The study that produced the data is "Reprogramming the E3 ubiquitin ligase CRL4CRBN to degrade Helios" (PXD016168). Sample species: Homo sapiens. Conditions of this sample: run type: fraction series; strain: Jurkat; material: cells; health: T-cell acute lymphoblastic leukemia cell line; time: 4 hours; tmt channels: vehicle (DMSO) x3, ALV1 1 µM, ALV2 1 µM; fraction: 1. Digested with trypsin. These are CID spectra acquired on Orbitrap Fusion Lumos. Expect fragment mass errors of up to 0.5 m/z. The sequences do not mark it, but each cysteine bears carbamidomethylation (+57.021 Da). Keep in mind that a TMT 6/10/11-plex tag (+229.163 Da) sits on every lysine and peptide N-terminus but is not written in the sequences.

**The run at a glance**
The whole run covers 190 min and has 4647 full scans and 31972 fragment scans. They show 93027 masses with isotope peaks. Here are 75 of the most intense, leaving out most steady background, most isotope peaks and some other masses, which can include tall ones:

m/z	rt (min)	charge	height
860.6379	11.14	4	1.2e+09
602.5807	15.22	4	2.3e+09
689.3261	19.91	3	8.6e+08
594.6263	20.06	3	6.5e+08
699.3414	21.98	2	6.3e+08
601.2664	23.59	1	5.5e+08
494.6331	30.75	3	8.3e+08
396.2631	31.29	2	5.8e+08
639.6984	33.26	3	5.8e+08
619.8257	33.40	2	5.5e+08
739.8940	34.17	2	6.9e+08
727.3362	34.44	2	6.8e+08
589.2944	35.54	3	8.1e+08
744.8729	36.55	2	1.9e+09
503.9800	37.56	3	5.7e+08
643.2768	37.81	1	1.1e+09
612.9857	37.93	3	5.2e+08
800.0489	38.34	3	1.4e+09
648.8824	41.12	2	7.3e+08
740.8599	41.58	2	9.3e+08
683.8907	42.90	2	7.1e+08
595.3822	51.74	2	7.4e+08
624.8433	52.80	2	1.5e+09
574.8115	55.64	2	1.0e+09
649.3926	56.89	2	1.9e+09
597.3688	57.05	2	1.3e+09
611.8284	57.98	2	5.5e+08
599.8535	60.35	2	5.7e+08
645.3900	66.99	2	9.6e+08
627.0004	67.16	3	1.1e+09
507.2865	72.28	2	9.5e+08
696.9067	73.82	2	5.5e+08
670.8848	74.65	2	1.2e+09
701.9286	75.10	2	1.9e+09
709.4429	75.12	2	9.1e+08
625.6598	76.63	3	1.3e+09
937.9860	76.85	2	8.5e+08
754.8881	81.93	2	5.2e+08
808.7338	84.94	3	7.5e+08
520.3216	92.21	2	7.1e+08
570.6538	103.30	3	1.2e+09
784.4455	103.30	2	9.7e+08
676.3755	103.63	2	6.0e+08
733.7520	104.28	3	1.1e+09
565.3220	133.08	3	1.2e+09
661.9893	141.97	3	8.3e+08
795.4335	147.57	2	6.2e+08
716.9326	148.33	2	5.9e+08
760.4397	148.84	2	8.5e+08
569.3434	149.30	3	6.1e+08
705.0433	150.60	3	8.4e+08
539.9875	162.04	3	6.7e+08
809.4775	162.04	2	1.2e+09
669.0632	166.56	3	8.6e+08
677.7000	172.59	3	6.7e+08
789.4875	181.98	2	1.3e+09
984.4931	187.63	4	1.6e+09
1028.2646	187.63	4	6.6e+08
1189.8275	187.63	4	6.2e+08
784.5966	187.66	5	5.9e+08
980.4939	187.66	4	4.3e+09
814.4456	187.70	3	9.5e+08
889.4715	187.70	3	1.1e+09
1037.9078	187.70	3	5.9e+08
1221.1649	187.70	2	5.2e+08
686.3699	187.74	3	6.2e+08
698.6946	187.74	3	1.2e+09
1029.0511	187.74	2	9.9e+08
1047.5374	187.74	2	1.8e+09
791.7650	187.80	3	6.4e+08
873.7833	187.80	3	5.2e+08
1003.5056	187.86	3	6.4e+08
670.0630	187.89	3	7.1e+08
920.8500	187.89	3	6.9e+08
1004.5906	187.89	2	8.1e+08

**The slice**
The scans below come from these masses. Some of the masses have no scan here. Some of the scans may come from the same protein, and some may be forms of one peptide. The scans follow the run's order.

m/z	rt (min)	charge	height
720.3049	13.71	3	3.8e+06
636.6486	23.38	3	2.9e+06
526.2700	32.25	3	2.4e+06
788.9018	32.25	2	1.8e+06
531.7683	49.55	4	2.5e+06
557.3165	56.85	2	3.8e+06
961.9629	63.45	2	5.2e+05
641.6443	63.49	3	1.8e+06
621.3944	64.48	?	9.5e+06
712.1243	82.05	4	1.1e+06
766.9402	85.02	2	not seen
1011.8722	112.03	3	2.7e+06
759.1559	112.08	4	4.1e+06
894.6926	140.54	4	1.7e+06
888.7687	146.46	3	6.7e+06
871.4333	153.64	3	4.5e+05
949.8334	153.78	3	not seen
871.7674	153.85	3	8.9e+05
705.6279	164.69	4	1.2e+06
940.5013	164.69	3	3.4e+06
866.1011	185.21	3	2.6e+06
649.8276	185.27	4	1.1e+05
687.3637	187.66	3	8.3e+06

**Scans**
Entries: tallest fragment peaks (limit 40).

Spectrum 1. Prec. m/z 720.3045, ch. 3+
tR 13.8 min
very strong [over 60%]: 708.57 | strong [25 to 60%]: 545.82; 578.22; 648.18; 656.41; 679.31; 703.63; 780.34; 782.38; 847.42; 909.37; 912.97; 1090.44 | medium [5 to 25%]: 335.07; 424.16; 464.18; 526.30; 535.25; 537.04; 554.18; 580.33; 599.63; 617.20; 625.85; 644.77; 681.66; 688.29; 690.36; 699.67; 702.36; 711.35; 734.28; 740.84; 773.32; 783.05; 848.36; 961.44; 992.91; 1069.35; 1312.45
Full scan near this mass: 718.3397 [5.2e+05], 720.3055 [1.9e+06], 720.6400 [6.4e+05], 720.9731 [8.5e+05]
Fragment assignments:
  335.07 y2
  424.16 b5^2
  464.18 y3
  526.30 y8-H2O^2
  535.25 y8^2
  537.04 b7-H2O^2
  545.82 b7^2
  578.22 y4
  599.63 y9^2
  625.85 b8^2
  648.18 y10-NH3^2 or y10-H2O^2
  656.41 y10^2
  679.31 y5
  690.36 b9^2
  734.28 b4
  740.84 b10^2
  780.34 y6
  782.38 b11-H2O^2
  847.42 b5
  909.37 y7
  912.97 b13^2
  961.44 b6
  992.91 b14^2
  1069.35 y8
  1090.44 b7
  1312.45 y10
What it could be:
  TCQDINECETTNECR	almost certain
Source protein: EGF-containing fibulin-like extracellular matrix protein 1 (EFEMP1, Q12805)

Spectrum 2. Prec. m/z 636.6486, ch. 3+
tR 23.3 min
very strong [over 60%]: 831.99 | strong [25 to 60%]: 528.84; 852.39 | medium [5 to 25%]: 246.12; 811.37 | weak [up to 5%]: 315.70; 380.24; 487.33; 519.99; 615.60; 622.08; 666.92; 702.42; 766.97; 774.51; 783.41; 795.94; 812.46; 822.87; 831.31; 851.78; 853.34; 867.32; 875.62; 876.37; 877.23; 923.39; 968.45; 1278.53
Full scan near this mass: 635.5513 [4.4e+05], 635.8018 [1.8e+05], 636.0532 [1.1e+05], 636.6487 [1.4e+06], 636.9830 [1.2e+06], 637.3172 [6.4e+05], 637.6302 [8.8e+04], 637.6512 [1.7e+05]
Fragment assignments:
  246.12 y2
  528.84 y9^2
  831.99 b12^2
  852.39 b5
  853.34 b5 13C
  923.39 b6
  1278.53 b9
What it could be:
  EQYSDAPEEIRDAR	almost certain
Source protein: Neuroguidin (NGDN, Q8NEJ9)

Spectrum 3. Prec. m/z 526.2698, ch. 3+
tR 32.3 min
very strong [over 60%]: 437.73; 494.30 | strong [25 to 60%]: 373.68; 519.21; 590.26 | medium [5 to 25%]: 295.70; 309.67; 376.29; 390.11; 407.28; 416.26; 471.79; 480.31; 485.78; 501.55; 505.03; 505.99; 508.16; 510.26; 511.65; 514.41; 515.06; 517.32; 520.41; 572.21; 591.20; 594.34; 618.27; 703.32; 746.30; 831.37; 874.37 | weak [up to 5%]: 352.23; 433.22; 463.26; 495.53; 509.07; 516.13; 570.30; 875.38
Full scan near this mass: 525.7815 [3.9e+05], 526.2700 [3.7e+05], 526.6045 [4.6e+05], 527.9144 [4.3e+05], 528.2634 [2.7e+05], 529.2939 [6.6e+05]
Fragment assignments:
  295.70 y5^2
  309.67 b3^2
  352.23 y6^2
  373.68 b4^2
  390.11 y3
  407.28 y7-H2O^2
  416.26 y7^2
  437.73 b5^2
  480.31 y8^2
  494.30 b6^2
  519.21 y4 or b2
  572.21 y5-H2O
  590.26 y5 or a3
  594.34 b8^2
  618.27 b3
  703.32 y6
  746.30 b4
  831.37 y7
  874.37 b5
  875.38 b5 13C
What it could be:
  ECVQQLAENTR	almost certain
Source protein: Serine palmitoyltransferase 2 (SPTLC2, O15270)

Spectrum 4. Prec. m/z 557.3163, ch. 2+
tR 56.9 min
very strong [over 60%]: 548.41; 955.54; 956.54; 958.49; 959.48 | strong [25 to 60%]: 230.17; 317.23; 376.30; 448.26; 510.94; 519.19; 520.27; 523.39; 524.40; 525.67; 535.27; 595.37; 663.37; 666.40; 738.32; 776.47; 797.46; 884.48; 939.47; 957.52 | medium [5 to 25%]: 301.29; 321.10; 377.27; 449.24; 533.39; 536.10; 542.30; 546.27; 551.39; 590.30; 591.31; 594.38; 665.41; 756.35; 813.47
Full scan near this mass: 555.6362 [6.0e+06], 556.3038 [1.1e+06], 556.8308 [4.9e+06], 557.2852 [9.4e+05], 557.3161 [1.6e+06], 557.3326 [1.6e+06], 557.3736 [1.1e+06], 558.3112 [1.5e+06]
Fragment assignments:
  301.29 b1
  321.10 y2-NH3
  448.26 b2
  449.24 b2 13C
  548.41 precursor-H2O^2
  663.37 b4
  666.40 y5
  776.47 b5
  813.47 y6
  939.47 b6
What it could be:
  AFNTLYR	almost certain
Source protein: Metal regulatory transcription factor 1 (MTF1, Q14872)

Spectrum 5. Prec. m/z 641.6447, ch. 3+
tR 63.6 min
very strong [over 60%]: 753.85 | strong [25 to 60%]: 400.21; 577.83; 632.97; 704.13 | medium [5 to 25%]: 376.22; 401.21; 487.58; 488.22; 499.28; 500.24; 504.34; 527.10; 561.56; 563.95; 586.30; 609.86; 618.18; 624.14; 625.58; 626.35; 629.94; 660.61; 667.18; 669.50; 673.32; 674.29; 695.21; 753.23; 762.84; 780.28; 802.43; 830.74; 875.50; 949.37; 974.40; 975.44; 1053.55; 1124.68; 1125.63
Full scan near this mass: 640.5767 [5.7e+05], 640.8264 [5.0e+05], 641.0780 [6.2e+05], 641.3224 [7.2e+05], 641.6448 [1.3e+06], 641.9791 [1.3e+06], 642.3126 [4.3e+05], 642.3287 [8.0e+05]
Fragment assignments:
  400.21 y3
  488.22 b2
  499.28 y4
  500.24 y4 13C
  561.56 b7^2
  586.30 y5
  625.58 b8^2
  669.50 b9^2
  673.32 y6
  674.29 y6 13C
  753.23 b11-H2O^2
  762.84 b11^2
  802.43 y7
  875.50 b5
  949.37 y8
  974.40 b6
What it could be:
  EEEEEVFESSVPQR	almost certain
Source protein: Mitotic checkpoint serine/threonine-protein kinase BUB1 beta (BUB1B, O60566)

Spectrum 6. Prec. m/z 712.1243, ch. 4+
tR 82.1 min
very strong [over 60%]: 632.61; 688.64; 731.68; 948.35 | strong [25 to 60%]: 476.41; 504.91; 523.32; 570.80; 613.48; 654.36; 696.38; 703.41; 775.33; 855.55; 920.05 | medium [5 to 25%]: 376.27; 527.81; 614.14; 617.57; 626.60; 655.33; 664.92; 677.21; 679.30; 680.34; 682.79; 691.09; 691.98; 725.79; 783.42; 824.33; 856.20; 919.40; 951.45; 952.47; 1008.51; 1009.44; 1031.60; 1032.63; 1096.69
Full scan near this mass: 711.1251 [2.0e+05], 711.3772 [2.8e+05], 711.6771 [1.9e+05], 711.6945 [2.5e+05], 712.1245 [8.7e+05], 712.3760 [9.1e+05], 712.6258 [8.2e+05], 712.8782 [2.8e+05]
Fragment assignments:
  376.27 y1
  476.41 y6^2
  504.91 y7^2
  523.32 y2
  527.81 b12^3
  570.80 b13^3
  617.57 b9^2
  632.61 b15^3
  654.36 y3
  655.33 y3 13C
  664.92 b16^3
  688.64 b17^3
  731.68 b18^3
  775.33 b19^3
  783.42 y4
  824.33 b20^3
  855.55 b13^2
  919.40 b14^2 or y14^2
  948.35 b15^2
  951.45 y6
  952.47 y6 13C
  1008.51 y7
  1009.44 b7
  1096.69 b8 or b18^2
What it could be:
  GRPEVIQSHSIFEQGPAEMM[+15.9949]K	highly likely
  GRPEVIQSHSIFEQGPAEM[+15.9949]MK	less likely
Source protein: DNA-directed RNA polymerase III subunit RPC4 (POLR3D, P05423)

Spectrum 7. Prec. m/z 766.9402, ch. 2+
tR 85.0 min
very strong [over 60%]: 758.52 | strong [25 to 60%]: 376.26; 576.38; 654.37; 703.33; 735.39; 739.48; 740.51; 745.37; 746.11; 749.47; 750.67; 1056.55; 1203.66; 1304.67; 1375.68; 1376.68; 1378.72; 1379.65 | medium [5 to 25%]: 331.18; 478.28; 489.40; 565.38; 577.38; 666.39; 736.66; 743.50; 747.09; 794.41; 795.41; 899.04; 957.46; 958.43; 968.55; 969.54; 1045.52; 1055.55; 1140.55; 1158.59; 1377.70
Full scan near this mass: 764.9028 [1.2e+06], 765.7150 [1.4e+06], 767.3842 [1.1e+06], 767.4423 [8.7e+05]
Fragment assignments:
  331.18 b1
  376.26 y1
  478.28 b2
  489.40 y2
  565.38 b3
  576.38 y3
  666.39 b4
  739.48 y4
  794.41 b5
  957.46 b6
  968.55 y6
  1055.55 y7
  1140.55 b8-NH3
What it could be:
  TFSTQYSLK	almost certain
Source protein: Metal regulatory transcription factor 1 (MTF1, Q14872)

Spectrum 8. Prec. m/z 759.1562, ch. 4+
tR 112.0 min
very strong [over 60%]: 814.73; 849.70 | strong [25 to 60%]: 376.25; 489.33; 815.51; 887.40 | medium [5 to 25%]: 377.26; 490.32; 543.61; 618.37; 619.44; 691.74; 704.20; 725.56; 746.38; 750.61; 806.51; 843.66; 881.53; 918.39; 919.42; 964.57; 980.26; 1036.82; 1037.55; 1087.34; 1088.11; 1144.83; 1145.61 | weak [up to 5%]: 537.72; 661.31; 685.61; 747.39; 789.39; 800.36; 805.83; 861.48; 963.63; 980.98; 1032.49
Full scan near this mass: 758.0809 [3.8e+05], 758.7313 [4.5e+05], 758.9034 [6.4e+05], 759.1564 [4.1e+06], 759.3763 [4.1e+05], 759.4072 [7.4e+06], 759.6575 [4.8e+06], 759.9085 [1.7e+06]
Fragment assignments:
  376.25 y1
  377.26 y1 13C
  489.33 y2
  490.32 y2 13C
  618.37 y3
  619.44 y3 13C
  704.20 y10^2
  746.38 y4
  814.73 b12^2
  861.48 y5
  963.63 b8
  980.26 b15^2
  1036.82 b16^2
  1087.34 b17^2
What it could be:
  GTGNTSTDGSYKPSFLTDQELK	highly likely
Source protein: Aryl hydrocarbon receptor nuclear translocator (ARNT, P27540)

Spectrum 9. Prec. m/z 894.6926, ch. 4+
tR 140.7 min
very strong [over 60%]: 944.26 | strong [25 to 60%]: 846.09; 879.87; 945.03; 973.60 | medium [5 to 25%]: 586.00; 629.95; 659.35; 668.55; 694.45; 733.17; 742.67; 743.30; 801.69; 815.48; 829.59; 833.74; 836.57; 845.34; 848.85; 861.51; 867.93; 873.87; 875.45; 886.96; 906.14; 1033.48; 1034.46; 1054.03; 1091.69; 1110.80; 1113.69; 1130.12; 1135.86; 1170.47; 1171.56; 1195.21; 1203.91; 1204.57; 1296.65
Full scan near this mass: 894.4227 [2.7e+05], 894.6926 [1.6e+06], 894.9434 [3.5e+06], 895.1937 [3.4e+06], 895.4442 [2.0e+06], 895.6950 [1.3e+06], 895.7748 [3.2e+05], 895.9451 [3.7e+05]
Fragment assignments: no assignments
What it could be: no peptide assigned

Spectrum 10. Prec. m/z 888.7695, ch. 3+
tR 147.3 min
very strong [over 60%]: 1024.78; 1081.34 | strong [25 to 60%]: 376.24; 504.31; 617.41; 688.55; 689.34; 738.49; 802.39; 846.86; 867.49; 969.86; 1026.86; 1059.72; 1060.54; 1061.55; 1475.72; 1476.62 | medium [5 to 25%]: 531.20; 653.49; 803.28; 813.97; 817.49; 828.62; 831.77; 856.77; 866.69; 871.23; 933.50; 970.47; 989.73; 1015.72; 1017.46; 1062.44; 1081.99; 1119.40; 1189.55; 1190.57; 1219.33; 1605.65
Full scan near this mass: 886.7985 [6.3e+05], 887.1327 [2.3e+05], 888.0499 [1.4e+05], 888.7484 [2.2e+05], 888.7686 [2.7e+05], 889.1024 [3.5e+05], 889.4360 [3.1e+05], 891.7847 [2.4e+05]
Fragment assignments:
  376.24 y1
  504.31 y2
  531.20 b8^2 or y8^2
  617.41 y3
  653.49 b10^2
  688.55 y4
  802.39 y13^2
  817.49 y5
  831.77 b14^2
  1024.78 b18^2
  1061.55 b8
  1062.44 b8 13C
  1081.34 b19^2
  1189.55 y9
  1190.57 b9
  1475.72 b12
  1476.62 b12 13C
What it could be:
  SNDSEEGLEDAVEGADEALQK	almost certain
Source protein: T-complex protein 11-like protein 1 (TCP11L1, Q9NUJ3)

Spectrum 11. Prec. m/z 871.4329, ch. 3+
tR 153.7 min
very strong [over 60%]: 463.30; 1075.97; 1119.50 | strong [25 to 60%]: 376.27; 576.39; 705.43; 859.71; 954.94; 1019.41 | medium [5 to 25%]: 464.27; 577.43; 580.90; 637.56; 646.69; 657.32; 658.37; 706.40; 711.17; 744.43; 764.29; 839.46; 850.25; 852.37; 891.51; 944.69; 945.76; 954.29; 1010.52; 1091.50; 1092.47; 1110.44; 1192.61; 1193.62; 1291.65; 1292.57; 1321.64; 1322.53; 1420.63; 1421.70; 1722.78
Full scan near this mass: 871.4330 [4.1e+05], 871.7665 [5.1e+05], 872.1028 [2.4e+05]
Fragment assignments:
  376.27 y1
  463.30 y2
  464.27 y2 13C
  576.39 y3
  577.43 y3 13C
  580.90 b10-H2O^2
  637.56 b11-H2O^2
  646.69 b11^2
  657.32 b5
  705.43 y4
  706.40 y4 13C
  711.17 b12^2
  744.43 b6
  852.37 b15-H2O^2
  891.51 y5
  954.29 b16^2
  1019.41 b17^2
  1075.97 b18^2
  1091.50 b9
  1092.47 b9 13C
  1119.50 b19^2
  1192.61 y8
  1193.62 y8 13C
  1291.65 b11
  1321.64 y9
  1322.53 y9 13C
  1420.63 b12
  1722.78 y13-NH3
What it could be:
  EGGALSEAM[+15.9949]SLEGDEWELSK	almost certain
Source protein: Mitotic checkpoint serine/threonine-protein kinase BUB1 beta (BUB1B, O60566)

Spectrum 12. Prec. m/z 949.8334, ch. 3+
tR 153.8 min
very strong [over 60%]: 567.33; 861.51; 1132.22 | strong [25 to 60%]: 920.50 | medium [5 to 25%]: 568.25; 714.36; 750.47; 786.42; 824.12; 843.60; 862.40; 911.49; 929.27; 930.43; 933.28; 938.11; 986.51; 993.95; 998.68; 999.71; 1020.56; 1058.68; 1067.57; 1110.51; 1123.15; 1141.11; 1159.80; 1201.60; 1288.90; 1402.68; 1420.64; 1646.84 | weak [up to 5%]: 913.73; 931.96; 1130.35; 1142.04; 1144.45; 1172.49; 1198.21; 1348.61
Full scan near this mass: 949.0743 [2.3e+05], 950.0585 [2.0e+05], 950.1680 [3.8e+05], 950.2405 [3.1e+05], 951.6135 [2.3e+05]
Fragment assignments:
  567.33 y5
  568.25 y5 13C
  714.36 y6
  750.47 b13^2
  786.42 y14-H2O^2
  824.12 b14^2
  843.60 b7-H2O
  861.51 b7
  862.40 b7 13C
  911.49 y8-H2O
  931.96 b16^2
  986.51 y9
  993.95 y18^2
  1058.68 b19-H2O^2
  1067.57 b19^2
  1132.22 b20-H2O^2
  1141.11 b20^2
  1201.60 y11
  1288.90 b23^2
  1348.61 y12
  1646.84 b14
What it could be:
  GISSSTVPATQQLFSQGNTFPPTPR	highly likely
Source protein: Aryl hydrocarbon receptor nuclear translocator (ARNT, P27540)

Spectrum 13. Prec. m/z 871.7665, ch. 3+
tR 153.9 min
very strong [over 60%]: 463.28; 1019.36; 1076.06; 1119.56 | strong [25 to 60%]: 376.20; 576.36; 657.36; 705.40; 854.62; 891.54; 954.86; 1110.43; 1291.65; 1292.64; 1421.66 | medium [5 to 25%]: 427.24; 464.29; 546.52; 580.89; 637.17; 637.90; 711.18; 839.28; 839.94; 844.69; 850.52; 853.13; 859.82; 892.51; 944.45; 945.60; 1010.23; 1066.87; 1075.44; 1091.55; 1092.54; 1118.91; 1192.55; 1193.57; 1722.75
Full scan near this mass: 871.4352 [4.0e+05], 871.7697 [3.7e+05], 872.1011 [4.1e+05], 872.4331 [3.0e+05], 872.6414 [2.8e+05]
Fragment assignments:
  376.20 y1
  463.28 y2
  464.29 y2 13C
  576.36 y3
  580.89 b10-H2O^2
  657.36 b5
  705.40 y4
  711.18 b12^2
  891.54 y5
  892.51 y5 13C
  944.45 b8
  954.86 b16^2
  1019.36 b17^2
  1075.44 b18^2
  1091.55 b9
  1092.54 b9 13C
  1110.43 b19-H2O^2 or b19-NH3^2
  1192.55 y8
  1193.57 y8 13C
  1291.65 b11
  1292.64 b11 13C
  1722.75 y13-NH3
What it could be:
  EGGALSEAM[+15.9949]SLEGDEWELSK selected as M+1	almost certain
Source protein: Mitotic checkpoint serine/threonine-protein kinase BUB1 beta (BUB1B, O60566)

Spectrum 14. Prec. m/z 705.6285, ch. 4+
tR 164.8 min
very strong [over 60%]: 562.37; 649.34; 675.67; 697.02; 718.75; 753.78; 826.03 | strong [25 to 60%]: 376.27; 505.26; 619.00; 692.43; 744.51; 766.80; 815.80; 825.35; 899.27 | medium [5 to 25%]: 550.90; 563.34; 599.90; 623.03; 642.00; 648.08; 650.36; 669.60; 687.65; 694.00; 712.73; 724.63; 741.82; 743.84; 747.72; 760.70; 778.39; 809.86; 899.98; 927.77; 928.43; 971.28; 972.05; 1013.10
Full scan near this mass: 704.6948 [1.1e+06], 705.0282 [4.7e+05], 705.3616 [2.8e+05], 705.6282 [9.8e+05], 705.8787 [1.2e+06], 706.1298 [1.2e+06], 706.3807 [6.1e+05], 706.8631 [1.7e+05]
Fragment assignments:
  376.27 y1
  505.26 y2
  562.37 y3
  563.34 y3 13C
  623.03 b10^2
  649.34 y4
  650.36 y4 13C
  687.65 b11^2
  743.84 b12^2
  778.39 y5
  825.35 b13^2
  899.27 b14^2
  927.77 b15^2
  971.28 b16^2
What it could be:
  GPLLHISPAEELYFGSTESGEK	almost certain
Source protein: Motile sperm domain-containing protein 2 (MOSPD2, Q8NHP6)

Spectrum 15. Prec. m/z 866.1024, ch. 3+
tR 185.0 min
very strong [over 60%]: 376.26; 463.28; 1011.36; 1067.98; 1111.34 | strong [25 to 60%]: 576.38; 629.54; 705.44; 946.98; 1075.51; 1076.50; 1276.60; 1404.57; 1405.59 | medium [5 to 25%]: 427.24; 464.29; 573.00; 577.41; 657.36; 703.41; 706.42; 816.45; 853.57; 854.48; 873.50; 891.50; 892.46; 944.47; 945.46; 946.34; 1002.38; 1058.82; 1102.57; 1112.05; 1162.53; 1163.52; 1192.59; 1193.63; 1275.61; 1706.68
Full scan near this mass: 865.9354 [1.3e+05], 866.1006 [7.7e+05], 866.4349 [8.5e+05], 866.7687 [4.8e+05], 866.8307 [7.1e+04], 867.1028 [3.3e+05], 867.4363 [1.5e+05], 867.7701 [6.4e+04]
Relative to scan 11, this peptide measures about 15.99 Da lighter. The peaks in common include that scan's b5, y1, y2, y3, y4, y5 and y8. Shifted by that mass, divided by the ion's charge: scan 11's b9 to 1075.51, b11 to 1275.61, b12 to 1404.57, b16^2 to 946.34, b17^2 to 1011.36.
Fragment assignments:
  376.26 y1
  463.28 y2
  464.29 y2 13C
  573.00 b10-H2O^2
  576.38 y3
  577.41 y3 13C
  629.54 b11-H2O^2
  657.36 b5
  705.44 y4
  706.42 y4 13C
  853.57 b15^2 or y13-H2O^2
  873.50 b7 or y5-H2O
  891.50 y5
  892.46 y5 13C
  944.47 b8
  946.34 b16^2
  1011.36 b17^2
  1067.98 b18^2
  1075.51 b9
  1076.50 b9 13C
  1111.34 b19^2
  1162.53 b10
  1163.52 b10 13C
  1192.59 y8
  1275.61 b11
  1276.60 b11 13C
  1404.57 b12
  1405.59 b12 13C
What it could be:
  EGGALSEAMSLEGDEWELSK	almost certain
Source protein: Mitotic checkpoint serine/threonine-protein kinase BUB1 beta (BUB1B, O60566)

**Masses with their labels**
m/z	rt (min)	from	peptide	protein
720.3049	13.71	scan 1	TCQDINECETTNECR	EFEMP1
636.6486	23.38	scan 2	EQYSDAPEEIRDAR	NGDN
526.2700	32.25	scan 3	ECVQQLAENTR	SPTLC2
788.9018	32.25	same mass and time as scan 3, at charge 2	ECVQQLAENTR	SPTLC2
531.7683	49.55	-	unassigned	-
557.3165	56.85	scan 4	AFNTLYR	MTF1
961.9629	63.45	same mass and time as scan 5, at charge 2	EEEEEVFESSVPQR	BUB1B
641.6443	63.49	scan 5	EEEEEVFESSVPQR	BUB1B
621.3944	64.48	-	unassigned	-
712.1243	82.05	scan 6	GRPEVIQSHSIFEQGPAEMM[+15.9949]K (site uncertain)	POLR3D
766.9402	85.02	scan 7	TFSTQYSLK	MTF1
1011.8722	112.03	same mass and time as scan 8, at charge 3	GTGNTSTDGSYKPSFLTDQELK	ARNT
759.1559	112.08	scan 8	GTGNTSTDGSYKPSFLTDQELK	ARNT
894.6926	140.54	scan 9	unassigned	-
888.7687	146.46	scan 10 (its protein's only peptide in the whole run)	SNDSEEGLEDAVEGADEALQK	TCP11L1 (rests on one peptide)
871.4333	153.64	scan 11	EGGALSEAM[+15.9949]SLEGDEWELSK	BUB1B
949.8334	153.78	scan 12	GISSSTVPATQQLFSQGNTFPPTPR	ARNT
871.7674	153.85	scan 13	EGGALSEAM[+15.9949]SLEGDEWELSK selected as M+1	BUB1B
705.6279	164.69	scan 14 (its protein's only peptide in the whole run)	GPLLHISPAEELYFGSTESGEK	MOSPD2 (rests on one peptide)
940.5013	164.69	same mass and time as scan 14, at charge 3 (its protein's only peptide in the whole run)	GPLLHISPAEELYFGSTESGEK	MOSPD2 (rests on one peptide)
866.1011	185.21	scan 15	EGGALSEAMSLEGDEWELSK	BUB1B
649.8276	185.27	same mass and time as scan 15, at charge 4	EGGALSEAMSLEGDEWELSK	BUB1B
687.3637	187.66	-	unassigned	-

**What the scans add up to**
- Scans 4 and 7: 2 peptides of Metal regulatory transcription factor 1 (MTF1, Q14872). These scans cover residues 210-216 and 299-307 of its 753 residues.
- Scans 5, 11, 13 and 15: 2 peptides of Mitotic checkpoint serine/threonine-protein kinase BUB1 beta (BUB1B, O60566). These scans cover residues 7-26 and 211-224 of its 1050 residues.
- Scans 8 and 12: 2 peptides of Aryl hydrocarbon receptor nuclear translocator (ARNT, P27540). These scans cover residues 144-165 and 571-595 of its 789 residues.